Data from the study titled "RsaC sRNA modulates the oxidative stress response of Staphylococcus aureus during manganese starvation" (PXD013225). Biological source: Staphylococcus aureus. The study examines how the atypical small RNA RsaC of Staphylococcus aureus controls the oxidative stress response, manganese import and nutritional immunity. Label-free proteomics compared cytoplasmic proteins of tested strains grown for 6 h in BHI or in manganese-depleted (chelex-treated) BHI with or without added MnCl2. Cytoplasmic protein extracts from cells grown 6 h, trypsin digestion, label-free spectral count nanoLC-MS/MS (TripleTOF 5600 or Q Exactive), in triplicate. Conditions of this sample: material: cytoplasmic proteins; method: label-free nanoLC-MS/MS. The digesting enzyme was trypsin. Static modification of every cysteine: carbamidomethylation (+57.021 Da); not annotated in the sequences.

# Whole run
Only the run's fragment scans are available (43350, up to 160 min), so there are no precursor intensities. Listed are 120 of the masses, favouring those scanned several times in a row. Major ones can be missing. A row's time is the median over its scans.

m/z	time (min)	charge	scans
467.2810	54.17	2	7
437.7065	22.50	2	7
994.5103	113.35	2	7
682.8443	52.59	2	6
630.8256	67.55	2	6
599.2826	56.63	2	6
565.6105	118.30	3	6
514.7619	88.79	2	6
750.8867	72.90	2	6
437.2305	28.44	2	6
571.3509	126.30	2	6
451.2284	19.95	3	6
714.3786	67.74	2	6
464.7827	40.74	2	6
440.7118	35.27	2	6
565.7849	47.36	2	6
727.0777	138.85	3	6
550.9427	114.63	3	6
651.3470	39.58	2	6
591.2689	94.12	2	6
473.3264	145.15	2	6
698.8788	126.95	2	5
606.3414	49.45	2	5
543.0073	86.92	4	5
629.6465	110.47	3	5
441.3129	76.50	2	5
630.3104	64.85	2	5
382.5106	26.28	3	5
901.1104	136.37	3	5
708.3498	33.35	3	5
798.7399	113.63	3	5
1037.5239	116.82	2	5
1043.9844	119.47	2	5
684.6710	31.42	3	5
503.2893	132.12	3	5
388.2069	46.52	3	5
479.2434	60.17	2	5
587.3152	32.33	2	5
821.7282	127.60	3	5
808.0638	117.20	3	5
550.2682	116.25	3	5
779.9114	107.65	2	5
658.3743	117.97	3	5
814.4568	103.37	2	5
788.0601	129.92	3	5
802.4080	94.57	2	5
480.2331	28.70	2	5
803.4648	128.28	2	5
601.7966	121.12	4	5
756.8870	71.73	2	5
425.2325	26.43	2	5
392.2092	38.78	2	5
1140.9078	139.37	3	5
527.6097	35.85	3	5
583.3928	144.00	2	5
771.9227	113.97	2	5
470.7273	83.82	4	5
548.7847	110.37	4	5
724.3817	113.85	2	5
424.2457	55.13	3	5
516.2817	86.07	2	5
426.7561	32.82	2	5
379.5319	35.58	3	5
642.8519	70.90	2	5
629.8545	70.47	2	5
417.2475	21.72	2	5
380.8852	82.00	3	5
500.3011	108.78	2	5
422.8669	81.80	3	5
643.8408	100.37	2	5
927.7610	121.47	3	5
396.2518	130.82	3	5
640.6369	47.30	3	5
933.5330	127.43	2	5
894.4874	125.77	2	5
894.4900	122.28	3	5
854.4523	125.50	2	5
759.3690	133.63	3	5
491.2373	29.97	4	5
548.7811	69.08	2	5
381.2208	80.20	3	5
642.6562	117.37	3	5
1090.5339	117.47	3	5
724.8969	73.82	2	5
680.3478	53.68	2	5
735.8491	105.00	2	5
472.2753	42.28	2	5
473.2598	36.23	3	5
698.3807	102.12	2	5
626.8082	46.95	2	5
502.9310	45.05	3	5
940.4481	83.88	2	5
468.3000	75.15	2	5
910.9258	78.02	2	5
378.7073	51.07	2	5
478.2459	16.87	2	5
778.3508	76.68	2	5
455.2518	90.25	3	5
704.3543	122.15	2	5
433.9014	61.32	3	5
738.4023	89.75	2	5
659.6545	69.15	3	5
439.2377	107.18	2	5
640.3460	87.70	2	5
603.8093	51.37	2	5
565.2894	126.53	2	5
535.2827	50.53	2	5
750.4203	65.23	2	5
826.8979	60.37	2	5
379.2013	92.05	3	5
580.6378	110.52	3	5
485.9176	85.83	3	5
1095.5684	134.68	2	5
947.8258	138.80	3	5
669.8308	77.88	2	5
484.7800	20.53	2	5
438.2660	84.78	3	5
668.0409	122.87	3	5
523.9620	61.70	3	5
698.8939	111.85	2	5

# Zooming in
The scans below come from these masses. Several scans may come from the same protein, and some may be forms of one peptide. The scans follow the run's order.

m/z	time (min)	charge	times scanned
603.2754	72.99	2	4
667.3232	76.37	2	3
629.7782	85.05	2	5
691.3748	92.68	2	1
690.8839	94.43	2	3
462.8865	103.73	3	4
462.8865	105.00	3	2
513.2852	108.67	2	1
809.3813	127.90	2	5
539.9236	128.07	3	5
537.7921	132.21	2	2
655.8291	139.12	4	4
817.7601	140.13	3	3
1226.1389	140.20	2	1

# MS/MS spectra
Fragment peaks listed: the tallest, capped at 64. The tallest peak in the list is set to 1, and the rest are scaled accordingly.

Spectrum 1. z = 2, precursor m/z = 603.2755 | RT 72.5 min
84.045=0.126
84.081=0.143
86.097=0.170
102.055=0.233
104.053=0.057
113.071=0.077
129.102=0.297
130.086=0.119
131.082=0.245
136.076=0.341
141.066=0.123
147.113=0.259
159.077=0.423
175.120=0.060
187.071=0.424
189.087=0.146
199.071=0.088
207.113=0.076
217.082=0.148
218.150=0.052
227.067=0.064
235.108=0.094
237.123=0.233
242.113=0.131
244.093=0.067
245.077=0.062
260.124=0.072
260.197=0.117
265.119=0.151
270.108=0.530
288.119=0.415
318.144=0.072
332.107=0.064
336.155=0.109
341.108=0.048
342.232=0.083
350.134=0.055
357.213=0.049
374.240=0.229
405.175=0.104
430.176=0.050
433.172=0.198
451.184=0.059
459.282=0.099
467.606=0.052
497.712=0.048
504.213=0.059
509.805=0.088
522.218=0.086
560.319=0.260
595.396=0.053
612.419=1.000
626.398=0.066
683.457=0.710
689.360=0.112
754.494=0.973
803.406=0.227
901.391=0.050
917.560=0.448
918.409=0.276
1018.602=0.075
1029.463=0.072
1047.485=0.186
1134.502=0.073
Peptide: ASEDNEWNLK
Posterior probability: 0.99
Runners-up: -
Source protein: 6-phosphogluconate dehydrogenase, decarboxylating (gnd, P63334)
Annotated peaks:
imm. E-H2O	84.045
imm. K-NH3	84.081
imm. L/I	86.097
imm. E	102.055
y1-H2O	129.102
y1-NH3	130.086
a2	131.082
b2-H2O	141.066
y1	147.113
b2	159.077
a3	260.124
y2	260.197
b3-H2O	270.108
b3	288.119
internal SED	332.107
y3-NH3	357.213
y3	374.240
y4	560.319
y5	689.360
y6	803.406
y8-H2O	1029.463
y9	1134.502
Likely co-fragmented peptide: DATYAAPLRVK [z=2] - b2 187.071, b4 451.184, b5 522.218, y5 612.419, y6 683.457, y7 754.494, y8 917.560, y9 1018.602

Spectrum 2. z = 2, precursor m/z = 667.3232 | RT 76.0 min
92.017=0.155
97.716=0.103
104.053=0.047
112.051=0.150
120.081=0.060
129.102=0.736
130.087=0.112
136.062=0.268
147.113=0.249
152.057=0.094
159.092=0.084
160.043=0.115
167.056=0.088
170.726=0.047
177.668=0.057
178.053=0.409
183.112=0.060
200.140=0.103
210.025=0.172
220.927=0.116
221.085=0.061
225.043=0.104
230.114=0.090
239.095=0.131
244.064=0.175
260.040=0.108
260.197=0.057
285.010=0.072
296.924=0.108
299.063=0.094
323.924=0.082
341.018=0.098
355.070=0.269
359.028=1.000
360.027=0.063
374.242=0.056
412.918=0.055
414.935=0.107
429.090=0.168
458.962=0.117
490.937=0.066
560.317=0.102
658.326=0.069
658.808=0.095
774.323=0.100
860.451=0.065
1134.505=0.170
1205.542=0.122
Relative to scan 1, the neutral mass is about 128.10 Da heavier. Recurring here: scan 1's y1, y2, y3, y4 and y9.
Peptide: KASEDNEWNLK
Posterior probability: 0.99
Runners-up: -
Source protein: 6-phosphogluconate dehydrogenase, decarboxylating (gnd, P63334)
Annotated peaks:
y1-H2O	129.102
y1-NH3	130.087
y1	147.113
imm. W	159.092
b2-NH3	183.112
b2	200.140
y2	260.197
y3	374.242
y4	560.317
p-H2O^2	658.326
p-NH3^2	658.808
b7	774.323
y9	1134.505
y10	1205.542

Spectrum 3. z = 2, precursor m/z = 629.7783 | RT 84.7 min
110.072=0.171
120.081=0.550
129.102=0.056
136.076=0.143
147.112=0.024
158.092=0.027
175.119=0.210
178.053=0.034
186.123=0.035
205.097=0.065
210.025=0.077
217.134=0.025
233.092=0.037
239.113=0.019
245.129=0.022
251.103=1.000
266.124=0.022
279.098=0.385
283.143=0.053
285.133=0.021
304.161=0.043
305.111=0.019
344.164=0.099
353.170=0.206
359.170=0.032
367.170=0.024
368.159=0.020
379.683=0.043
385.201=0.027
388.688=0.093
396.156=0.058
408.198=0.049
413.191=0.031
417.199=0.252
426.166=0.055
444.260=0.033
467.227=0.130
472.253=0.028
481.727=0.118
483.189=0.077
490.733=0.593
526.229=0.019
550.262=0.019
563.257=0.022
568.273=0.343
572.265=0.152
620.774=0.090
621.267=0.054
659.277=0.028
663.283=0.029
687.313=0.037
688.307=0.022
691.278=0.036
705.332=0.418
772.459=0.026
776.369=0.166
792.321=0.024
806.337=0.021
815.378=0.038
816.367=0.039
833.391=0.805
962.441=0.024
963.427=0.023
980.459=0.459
Peptide: DYFGAHTYER
Posterior probability: 0.99
Runners-up: -
Source protein: 6-phosphogluconate dehydrogenase, decarboxylating (gnd, P63334)
Annotated peaks:
imm. H	110.072
imm. F	120.081
imm. Y	136.076
y1-NH3	158.092
y1	175.119
internal FG	205.097
internal HT	239.113
a2	251.103
internal GAH	266.124
b2	279.098
y2	304.161
y5-H2O^2	344.164
y5^2	353.170
internal GAHT	367.170
internal YFG	368.159
y6-H2O^2	379.683
y6^2	388.688
y7-H2O^2	408.198
internal FGAH	413.191
y7^2	417.199
b3	426.166
y3	467.227
y8-H2O^2	481.727
b4	483.189
y8^2	490.733
y4-H2O	550.262
y9-H2O^2	563.257
y4	568.273
y9^2	572.265
p-H2O^2	620.774
p-NH3^2	621.267
y5-NH3	688.307
b6	691.278
y5	705.332
y6	776.369
y7-H2O	815.378
y7-NH3	816.367
y7	833.391
y8-H2O	962.441
y8-NH3	963.427
y8	980.459

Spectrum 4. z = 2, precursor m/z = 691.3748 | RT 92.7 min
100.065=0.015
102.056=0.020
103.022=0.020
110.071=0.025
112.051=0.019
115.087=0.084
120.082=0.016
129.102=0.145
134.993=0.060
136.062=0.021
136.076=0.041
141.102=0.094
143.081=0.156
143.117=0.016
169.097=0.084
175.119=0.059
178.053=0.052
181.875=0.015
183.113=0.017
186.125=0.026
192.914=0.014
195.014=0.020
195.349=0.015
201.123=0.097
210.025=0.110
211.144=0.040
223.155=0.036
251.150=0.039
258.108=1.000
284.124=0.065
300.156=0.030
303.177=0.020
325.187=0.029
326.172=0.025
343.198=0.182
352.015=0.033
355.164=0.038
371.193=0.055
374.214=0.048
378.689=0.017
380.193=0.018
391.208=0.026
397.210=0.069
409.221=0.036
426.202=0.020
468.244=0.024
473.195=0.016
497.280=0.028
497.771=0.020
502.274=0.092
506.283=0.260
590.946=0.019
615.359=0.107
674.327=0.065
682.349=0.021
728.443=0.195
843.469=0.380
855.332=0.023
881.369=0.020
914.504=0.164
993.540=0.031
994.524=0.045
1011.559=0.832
Peptide: AADLPAN[+0.9840]LIQAQR
Posterior probability: 0.99
Runners-up: -
Source protein: 6-phosphogluconate dehydrogenase, decarboxylating (gnd, P63334)
Annotated peaks:
a2	115.087
internal PA-CO	141.102
b2	143.081
internal PA	169.097
y1	175.119
internal LP	211.144
b3	258.108
internal PAN[+0.9840]	284.124
internal ADL	300.156
y2	303.177
internal DLP	326.172
a4	343.198
b4	371.193
y3	374.214
internal ADLP	397.210
b5	468.244
y9-NH3^2	497.771
y4	502.274
y9^2	506.283
y5	615.359
y6	728.443
y7	843.469
y8	914.504
y9-NH3	994.524
y9	1011.559

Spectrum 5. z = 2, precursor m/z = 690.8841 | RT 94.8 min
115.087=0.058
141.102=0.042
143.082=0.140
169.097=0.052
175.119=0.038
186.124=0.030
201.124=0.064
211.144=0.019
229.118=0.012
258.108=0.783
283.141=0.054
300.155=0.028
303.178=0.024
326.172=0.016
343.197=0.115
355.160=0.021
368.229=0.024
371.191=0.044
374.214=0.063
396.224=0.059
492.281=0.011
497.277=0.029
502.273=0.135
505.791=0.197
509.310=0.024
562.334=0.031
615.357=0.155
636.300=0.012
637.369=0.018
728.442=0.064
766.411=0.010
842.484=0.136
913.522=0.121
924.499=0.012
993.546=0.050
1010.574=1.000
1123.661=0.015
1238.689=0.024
Compared with scan 4, the neutral mass is about 0.98 Da lighter. Recurring here: that scan's b3, b4, y1, y2, y3, y4, y5 and y6. Moved by the same mass, divided by the ion's charge: that scan's y7 to 842.484, y8 to 913.522, y9 to 1010.574, y9^2 to 505.791.
Peptide: AADLPANLIQAQR
Posterior probability: 0.99
Runners-up: -
Source protein: 6-phosphogluconate dehydrogenase, decarboxylating (gnd, P63334)
Annotated peaks:
a2	115.087
internal PA-CO	141.102
b2	143.082
internal PA	169.097
y1	175.119
internal DL-CO	201.124
internal LP	211.144
internal DL	229.118
b3	258.108
internal PAN	283.141
internal ADL	300.155
y2	303.178
internal DLP	326.172
a4	343.197
b4	371.191
y3	374.214
internal LPAN	396.224
y9-NH3^2	497.277
y4	502.273
y9^2	505.791
internal PANLI	509.310
y10^2	562.334
y5	615.357
b7-NH3	636.300
internal PANLIQ	637.369
y6	728.442
b8	766.411
y7	842.484
y8	913.522
y9-NH3	993.546
y9	1010.574
y10	1123.661
y11	1238.689

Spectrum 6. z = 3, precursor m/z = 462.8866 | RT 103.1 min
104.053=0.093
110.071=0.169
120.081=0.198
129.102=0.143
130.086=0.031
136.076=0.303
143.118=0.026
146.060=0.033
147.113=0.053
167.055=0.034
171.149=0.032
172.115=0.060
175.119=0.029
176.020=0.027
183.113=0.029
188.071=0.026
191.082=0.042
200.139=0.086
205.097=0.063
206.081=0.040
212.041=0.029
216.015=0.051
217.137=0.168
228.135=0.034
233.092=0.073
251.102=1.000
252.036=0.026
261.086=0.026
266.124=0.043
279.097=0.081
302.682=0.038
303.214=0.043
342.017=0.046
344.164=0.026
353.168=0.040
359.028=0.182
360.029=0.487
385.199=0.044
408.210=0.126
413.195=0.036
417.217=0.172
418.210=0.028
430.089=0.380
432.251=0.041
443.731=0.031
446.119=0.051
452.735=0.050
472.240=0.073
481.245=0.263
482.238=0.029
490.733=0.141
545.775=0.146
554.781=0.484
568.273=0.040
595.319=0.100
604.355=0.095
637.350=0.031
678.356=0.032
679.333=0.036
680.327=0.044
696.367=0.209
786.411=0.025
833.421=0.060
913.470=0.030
Relative to scan 3, the neutral mass is about 128.10 Da heavier. The peaks in common include scan 3's b2. Shifted by that mass, divided by the ion's charge: scan 3's y1 to 303.214 (y2 here), y3 to 595.319 (y4 here), y4 to 696.367 (y5 here), y5 to 833.421 (y6 here), y5^2 to 417.217 (y6^2 here).
Peptide: DYFGAHTYERK
Posterior probability: 0.99
Runners-up: -
Source protein: 6-phosphogluconate dehydrogenase, decarboxylating (gnd, P63334)
Annotated peaks:
imm. H	110.071
imm. F	120.081
y1-H2O	129.102
y1-NH3	130.086
imm. Y	136.076
y1	147.113
internal FG	205.097
a2	251.102
b2-H2O	261.086
internal GAH	266.124
b2	279.097
y2	303.214
y6-H2O^2	408.210
internal FGAH	413.195
y6^2	417.217
y7-H2O^2	443.731
y7^2	452.735
y8-H2O^2	472.240
y8^2	481.245
y9-H2O^2	545.775
y9^2	554.781
y4	595.319
y5-H2O	678.356
y5	696.367
y6	833.421

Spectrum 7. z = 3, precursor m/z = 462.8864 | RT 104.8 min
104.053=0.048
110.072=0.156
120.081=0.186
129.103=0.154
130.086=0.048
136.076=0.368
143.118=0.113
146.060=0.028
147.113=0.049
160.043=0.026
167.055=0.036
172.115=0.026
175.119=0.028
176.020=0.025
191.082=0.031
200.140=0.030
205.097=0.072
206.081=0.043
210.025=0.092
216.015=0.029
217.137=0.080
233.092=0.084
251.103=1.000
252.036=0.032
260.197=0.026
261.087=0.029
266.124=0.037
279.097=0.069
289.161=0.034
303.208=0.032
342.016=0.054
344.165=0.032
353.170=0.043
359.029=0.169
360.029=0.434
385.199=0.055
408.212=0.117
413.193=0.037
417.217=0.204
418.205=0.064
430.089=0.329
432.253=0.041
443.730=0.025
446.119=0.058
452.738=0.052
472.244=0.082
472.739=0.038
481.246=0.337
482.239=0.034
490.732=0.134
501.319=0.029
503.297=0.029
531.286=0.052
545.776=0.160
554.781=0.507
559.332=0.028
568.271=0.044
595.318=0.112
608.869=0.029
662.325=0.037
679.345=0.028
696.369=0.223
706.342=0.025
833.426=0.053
Same precursor as scan 6, but 2 min later. Shared peaks include scan 6's y1, y4, y5, y6, y6^2, y7^2, y8^2 and y9^2.
Peptide: DYFGAHTYERK
Posterior probability: 0.99
Runners-up: -
Source protein: 6-phosphogluconate dehydrogenase, decarboxylating (gnd, P63334)
Annotated peaks:
imm. H	110.072
imm. F	120.081
y1-H2O	129.103
y1-NH3	130.086
imm. Y	136.076
y1	147.113
internal FG	205.097
a2	251.103
b2-H2O	261.087
internal GAH	266.124
b2	279.097
y4-H2O^2	289.161
y6-H2O^2	408.212
internal FGAH	413.193
y6^2	417.217
y3	432.253
y7-H2O^2	443.730
y7^2	452.738
y8-H2O^2	472.244
y8^2	481.246
y9-H2O^2	545.776
y9^2	554.781
y4	595.318
y5-NH3	679.345
y5	696.369
y6	833.426

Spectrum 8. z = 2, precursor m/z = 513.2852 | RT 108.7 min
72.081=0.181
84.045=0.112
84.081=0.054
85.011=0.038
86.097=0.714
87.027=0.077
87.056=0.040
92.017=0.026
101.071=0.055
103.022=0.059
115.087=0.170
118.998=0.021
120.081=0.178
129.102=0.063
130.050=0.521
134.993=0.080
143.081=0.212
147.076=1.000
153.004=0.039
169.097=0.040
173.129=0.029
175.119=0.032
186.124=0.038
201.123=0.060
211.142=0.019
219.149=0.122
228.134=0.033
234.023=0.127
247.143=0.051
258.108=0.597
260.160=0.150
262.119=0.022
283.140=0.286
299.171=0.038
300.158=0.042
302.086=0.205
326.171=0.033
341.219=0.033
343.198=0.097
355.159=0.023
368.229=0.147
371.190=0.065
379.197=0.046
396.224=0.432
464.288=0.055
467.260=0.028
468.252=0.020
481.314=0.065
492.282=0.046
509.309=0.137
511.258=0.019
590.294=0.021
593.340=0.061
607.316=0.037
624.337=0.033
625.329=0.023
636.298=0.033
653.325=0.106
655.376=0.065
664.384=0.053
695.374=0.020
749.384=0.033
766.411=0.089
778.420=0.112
Compared with scan 5, this peptide measures about 355.20 Da lighter. The peaks in common include that scan's b2, b3, b4 and b8. Moved by the same mass: that scan's y4 to 147.076 (y1 here), y5 to 260.160 (y2 here), y9 to 655.376 (y6 here).
Peptide: AADLPANLIQ
Posterior probability: 0.99
Runners-up: -
Source protein: 6-phosphogluconate dehydrogenase, decarboxylating (gnd, P63334)
Annotated peaks:
imm. Q-NH3	84.045
imm. L/I	86.097
imm. N	87.056
imm. Q	101.071
a2	115.087
y1-NH3	130.050
b2	143.081
y1	147.076
internal PA	169.097
internal LP	211.142
internal NL	228.134
b3	258.108
y2	260.160
internal PAN	283.140
internal ANL	299.171
internal DLP	326.171
internal NLI	341.219
a4	343.198
b4	371.190
internal LPAN	396.224
internal PANLI	509.309
a7	625.329
b7-NH3	636.298
b7	653.325
y6	655.376
b8-NH3	749.384
b8	766.411

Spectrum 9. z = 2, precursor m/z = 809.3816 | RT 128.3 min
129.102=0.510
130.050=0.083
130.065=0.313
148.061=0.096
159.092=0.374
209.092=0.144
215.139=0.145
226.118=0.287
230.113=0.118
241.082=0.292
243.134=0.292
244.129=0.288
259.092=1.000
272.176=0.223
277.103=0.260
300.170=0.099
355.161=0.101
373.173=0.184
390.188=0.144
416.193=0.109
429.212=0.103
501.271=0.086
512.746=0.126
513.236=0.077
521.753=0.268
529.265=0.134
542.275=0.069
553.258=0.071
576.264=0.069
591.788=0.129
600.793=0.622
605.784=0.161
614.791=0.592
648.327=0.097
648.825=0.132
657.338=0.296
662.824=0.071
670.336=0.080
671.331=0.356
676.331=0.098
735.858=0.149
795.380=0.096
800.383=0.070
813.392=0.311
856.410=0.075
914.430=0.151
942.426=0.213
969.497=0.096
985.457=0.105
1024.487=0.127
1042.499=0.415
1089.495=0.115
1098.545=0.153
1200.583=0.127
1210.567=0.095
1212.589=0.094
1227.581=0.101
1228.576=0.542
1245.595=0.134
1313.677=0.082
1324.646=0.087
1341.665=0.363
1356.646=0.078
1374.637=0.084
Peptide: DKEGVFHTQWIEE
Posterior probability: 0.99
Runners-up: -
Source protein: 6-phosphogluconate dehydrogenase, decarboxylating (gnd, P63334)
Annotated peaks:
y1-H2O	130.050
y1	148.061
imm. W	159.092
internal IE-CO	215.139
b2-H2O	226.118
internal TQ	230.113
internal IE	243.134
b2	244.129
y2-H2O	259.092
internal WI-CO	272.176
y2	277.103
internal WI	300.170
b3-H2O	355.161
b3	373.173
y3	390.188
internal TQW	416.193
internal WIE	429.212
a5	501.271
b9-H2O^2	512.746
b9-NH3^2	513.236
b9^2	521.753
b5	529.265
y4	576.264
b10-H2O^2	605.784
b10^2	614.791
b11-NH3^2	662.824
b11^2	671.331
b6	676.331
b12^2	735.858
b7-H2O	795.380
p-H2O^2	800.383
b7	813.392
b8	914.430
y7	942.426
b9-H2O	1024.487
b9	1042.499
y8	1089.495
a10	1200.583
b10-H2O	1210.567
y10-H2O	1227.581
b10	1228.576
y10	1245.595
b11-NH3	1324.646
b11	1341.665
y11	1374.637

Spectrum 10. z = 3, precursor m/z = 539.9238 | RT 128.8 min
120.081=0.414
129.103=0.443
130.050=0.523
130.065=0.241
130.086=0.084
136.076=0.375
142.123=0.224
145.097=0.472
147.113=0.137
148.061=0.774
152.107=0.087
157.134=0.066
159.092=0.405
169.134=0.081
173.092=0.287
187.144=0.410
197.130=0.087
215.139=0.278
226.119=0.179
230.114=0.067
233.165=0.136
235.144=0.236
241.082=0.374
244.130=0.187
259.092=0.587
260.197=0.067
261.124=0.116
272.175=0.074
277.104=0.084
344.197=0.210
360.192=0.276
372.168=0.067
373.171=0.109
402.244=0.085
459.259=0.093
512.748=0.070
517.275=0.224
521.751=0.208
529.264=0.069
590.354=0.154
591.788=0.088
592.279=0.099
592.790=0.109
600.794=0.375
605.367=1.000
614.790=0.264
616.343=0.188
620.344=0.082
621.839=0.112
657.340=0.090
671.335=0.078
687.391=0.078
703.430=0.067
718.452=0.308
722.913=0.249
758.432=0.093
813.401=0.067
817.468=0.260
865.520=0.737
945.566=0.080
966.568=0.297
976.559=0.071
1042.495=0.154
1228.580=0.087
The same neutral mass as scan 9, at another charge. Recurring here: that scan's b7, b9, b9^2, b10, b10^2, b11^2, y1 and y2.
Peptide: DKEGVFHTQWIEE
Posterior probability: 0.99
Runners-up: -
Source protein: 6-phosphogluconate dehydrogenase, decarboxylating (gnd, P63334)
Annotated peaks:
imm. F	120.081
y1-H2O	130.050
y1	148.061
imm. W	159.092
b2-H2O	226.119
b2	244.130
y2-H2O	259.092
y2	277.104
b3	373.171
b9-H2O^2	512.748
b9^2	521.751
b5	529.264
b10^2	614.790
b11^2	671.335
b7	813.401
b9	1042.495
b10	1228.580
Likely co-fragmented peptide: LTFLPYVVK [z=2] - y1 147.113, b2 215.139, y5 605.367, y6 718.452, y7 865.520, y8 966.568

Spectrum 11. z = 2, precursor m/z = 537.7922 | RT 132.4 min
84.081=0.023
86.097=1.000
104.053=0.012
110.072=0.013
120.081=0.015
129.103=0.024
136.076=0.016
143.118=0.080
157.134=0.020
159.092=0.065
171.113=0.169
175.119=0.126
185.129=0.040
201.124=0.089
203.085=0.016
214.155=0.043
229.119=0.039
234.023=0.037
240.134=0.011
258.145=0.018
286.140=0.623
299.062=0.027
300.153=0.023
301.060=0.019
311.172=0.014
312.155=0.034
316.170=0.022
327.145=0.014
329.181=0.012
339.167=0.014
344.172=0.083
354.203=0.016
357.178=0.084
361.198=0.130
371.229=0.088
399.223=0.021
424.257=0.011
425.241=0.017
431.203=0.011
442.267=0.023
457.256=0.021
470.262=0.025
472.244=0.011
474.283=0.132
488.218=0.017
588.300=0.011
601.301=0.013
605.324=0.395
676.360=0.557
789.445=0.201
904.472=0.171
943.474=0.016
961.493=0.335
Peptide: LGDLAMIWR
Posterior probability: 0.99
Runners-up: -
Source protein: 6-phosphogluconate dehydrogenase, decarboxylating (gnd, P63334)
Annotated peaks:
imm. L/I	86.097
imm. M	104.053
a2	143.118
internal LA-CO	157.134
imm. W	159.092
b2	171.113
y1	175.119
internal LA	185.129
internal DL-CO	201.124
internal AM	203.085
internal DL	229.119
a3	258.145
b3	286.140
internal LAM	316.170
y2-NH3	344.172
internal GDLA	357.178
y2	361.198
a4	371.229
b4	399.223
a5	442.267
y3-NH3	457.256
b5	470.262
y8-H2O^2	472.244
y3	474.283
y4-NH3	588.300
b6	601.301
y4	605.324
y5	676.360
y6	789.445
y7	904.472
y8-H2O	943.474
y8	961.493

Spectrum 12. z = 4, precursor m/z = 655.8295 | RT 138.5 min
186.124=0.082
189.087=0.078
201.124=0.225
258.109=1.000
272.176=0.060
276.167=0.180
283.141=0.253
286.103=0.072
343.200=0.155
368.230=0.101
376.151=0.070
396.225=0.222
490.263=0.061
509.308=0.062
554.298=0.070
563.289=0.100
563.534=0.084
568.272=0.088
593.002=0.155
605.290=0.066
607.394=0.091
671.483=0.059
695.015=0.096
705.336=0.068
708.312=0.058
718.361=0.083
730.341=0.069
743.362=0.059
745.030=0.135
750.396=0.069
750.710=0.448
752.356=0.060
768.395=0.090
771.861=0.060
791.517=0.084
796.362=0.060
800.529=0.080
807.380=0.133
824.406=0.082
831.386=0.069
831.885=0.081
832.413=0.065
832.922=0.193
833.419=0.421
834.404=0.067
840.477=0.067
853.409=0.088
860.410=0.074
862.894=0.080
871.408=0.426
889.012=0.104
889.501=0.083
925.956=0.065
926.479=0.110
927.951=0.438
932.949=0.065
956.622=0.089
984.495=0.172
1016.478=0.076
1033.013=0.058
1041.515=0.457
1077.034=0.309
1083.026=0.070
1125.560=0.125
Peptide: AADLPANLIQAQRDYFGAHTYER
Posterior probability: 0.99
Runners-up: -
Source protein: 6-phosphogluconate dehydrogenase, decarboxylating (gnd, P63334)
Annotated peaks:
b3	258.109
internal PAN	283.141
internal LPAN	396.225
internal PANLI	509.308
y4	568.272
y5	705.336
y18^3	718.361
y19^3	750.710
y12^2	771.861
y13^2	807.380
y14-NH3^2	862.894
y14^2	871.408
y15^2	927.951
y16^2	984.495
y17^2	1041.515
y18^2	1077.034
y19^2	1125.560

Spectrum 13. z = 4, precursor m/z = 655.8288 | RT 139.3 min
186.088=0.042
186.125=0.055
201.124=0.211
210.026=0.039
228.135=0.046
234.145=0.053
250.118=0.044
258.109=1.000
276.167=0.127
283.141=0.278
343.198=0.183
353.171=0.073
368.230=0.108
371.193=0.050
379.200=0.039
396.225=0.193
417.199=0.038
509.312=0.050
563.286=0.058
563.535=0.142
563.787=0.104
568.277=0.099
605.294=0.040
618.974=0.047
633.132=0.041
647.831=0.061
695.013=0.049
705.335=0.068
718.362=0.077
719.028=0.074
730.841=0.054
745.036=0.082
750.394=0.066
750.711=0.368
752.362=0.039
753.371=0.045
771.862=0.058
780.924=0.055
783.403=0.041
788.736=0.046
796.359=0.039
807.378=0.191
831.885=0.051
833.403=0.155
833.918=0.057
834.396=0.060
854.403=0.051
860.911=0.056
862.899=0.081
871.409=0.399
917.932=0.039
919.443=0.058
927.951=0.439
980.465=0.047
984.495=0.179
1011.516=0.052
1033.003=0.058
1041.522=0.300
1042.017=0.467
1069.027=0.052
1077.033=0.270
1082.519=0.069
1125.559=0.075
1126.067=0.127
Same precursor as scan 12. Recurring here: that scan's y14^2, y15^2, y16^2, y17^2, y18^2, y18^3, y19^2 and y19^3.
Peptide: AADLPANLIQAQRDYFGAHTYER
Posterior probability: 0.99
Runners-up: -
Source protein: 6-phosphogluconate dehydrogenase, decarboxylating (gnd, P63334)
Annotated peaks:
internal AN	186.088
internal NL	228.135
b3	258.109
internal PAN	283.141
a4	343.198
y5^2	353.171
b4	371.193
internal LPAN	396.225
y7^2	417.199
internal PANLI	509.312
y4	568.277
y15^3	618.974
y5	705.335
y18^3	718.362
y19^3	750.711
y12^2	771.862
y13^2	807.378
y7	833.403
y14-NH3^2	862.899
y14^2	871.409
y15-NH3^2	919.443
y15^2	927.951
y8	980.465
y16^2	984.495
y17-NH3^2	1033.003
y17^2	1041.522
y17^2 isotope	1042.017
b20-NH3^2	1069.027
y18^2	1077.033
y19^2	1125.559
y19^2 isotope	1126.067

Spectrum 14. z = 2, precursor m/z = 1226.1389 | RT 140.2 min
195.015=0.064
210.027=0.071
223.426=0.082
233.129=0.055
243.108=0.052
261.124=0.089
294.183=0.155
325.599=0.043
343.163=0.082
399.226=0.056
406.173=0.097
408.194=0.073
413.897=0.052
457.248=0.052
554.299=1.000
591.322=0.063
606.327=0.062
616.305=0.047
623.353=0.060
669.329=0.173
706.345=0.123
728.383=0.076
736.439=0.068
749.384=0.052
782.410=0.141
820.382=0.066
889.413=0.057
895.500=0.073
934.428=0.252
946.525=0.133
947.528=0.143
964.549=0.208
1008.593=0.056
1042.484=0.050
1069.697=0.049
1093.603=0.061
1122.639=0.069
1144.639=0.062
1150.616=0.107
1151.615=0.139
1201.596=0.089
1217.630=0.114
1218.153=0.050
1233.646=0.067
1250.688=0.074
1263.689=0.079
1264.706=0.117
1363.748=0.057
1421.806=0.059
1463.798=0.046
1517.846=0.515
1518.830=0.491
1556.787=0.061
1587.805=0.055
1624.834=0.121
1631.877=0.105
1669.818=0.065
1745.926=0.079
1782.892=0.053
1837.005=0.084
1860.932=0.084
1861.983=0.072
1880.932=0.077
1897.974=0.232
Peptide: IKDAYDNNPGLQNLLLDPYFK
Posterior probability: 0.90
Runners-up: -
Source protein: 6-phosphogluconate dehydrogenase, decarboxylating (gnd, P63334)
Annotated peaks:
internal PY-CO	233.129
internal PY	261.124
y2	294.183
internal PYF	408.194
y3	457.248
y4	554.299
b5	591.322
internal PGLQNL	623.353
y5	669.329
b6	706.345
y6	782.410
b7	820.382
y7	895.500
b8	934.428
y8	1008.593
y9	1122.639
b11	1201.596
p-NH3^2	1217.630
y10-NH3	1233.646
y10	1250.688
y11	1363.748
y13	1517.846
b14	1556.787
y14	1631.877
y15	1745.926
y16	1860.932
b17-NH3	1880.932
b17	1897.974

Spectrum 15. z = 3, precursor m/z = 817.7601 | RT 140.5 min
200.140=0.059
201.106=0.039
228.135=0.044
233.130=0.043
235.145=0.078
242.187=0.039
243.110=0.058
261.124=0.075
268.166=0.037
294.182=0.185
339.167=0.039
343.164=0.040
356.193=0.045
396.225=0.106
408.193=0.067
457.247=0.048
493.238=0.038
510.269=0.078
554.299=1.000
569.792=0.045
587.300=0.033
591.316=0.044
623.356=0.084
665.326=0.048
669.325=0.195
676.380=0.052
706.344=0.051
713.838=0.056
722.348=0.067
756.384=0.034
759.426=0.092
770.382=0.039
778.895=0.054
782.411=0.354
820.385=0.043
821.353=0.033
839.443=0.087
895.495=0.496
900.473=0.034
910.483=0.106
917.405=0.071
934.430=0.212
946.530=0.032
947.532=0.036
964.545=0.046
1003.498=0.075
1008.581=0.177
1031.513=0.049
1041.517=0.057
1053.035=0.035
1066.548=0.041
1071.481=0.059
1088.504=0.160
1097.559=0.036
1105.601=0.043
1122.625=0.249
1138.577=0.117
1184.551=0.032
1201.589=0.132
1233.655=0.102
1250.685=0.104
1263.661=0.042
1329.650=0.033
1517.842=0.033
The same neutral mass as scan 14, in a different charge state and at about the same time. Shared peaks include that scan's y4, y5, y6, y7, y8, y9, y10 and y13.
Peptide: IKDAYDNNPGLQNLLLDPYFK
Posterior probability: 0.99
Runners-up: -
Source protein: 6-phosphogluconate dehydrogenase, decarboxylating (gnd, P63334)
Annotated peaks:
internal NL-CO	200.140
internal NL	228.135
internal PY-CO	233.130
b2	242.187
internal QN	243.110
internal PY	261.124
internal PGL	268.166
y2	294.182
internal LQN	356.193
internal PGLQ	396.225
internal PYF	408.193
y3	457.247
internal PGLQN	510.269
y4	554.299
b5	591.316
internal PGLQNL	623.356
b12^2	665.326
y5	669.325
b6	706.344
b13-NH3^2	713.838
b13^2	722.348
y13^2	759.426
b14-NH3^2	770.382
b14^2	778.895
y6	782.411
b7	820.385
y7	895.495
b8-NH3	917.405
b8	934.430
y8	1008.581
b10-NH3	1071.481
b10	1088.504
y9-NH3	1105.601
y9	1122.625
b11	1201.589
y10-NH3	1233.655
y10	1250.685
b12	1329.650
y13	1517.842
Likely co-fragmented peptide: ALSIDTIEKANSGHPGLPMGAAPMAYTLWTR [z=4] - y5 676.380, y6 839.443, y7 910.483, y8 1041.517, y9 1138.577

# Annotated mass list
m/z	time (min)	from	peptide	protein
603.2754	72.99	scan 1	ASEDNEWNLK	gnd
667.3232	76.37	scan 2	KASEDNEWNLK	gnd
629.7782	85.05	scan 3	DYFGAHTYER	gnd
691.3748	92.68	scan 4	AADLPAN[+0.9840]LIQAQR	gnd
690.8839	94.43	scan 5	AADLPANLIQAQR	gnd
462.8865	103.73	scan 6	DYFGAHTYERK	gnd
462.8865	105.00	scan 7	DYFGAHTYERK	gnd
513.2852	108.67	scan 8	AADLPANLIQ	gnd
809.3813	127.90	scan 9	DKEGVFHTQWIEE	gnd
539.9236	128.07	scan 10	DKEGVFHTQWIEE	gnd
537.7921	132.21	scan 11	LGDLAMIWR	gnd
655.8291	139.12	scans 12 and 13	AADLPANLIQAQRDYFGAHTYER	gnd
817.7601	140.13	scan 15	IKDAYDNNPGLQNLLLDPYFK	gnd
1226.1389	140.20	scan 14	IKDAYDNNPGLQNLLLDPYFK	gnd

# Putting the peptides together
- Scans 1, 2, 3, 4, 5, 6, 7, 8, 9, 10, 11, 12, 13, 14 and 15: 10 peptides of 6-phosphogluconate dehydrogenase, decarboxylating (gnd, P63334). These scans cover residues 341-360, 373-393 and 432-468 of its 468 residues.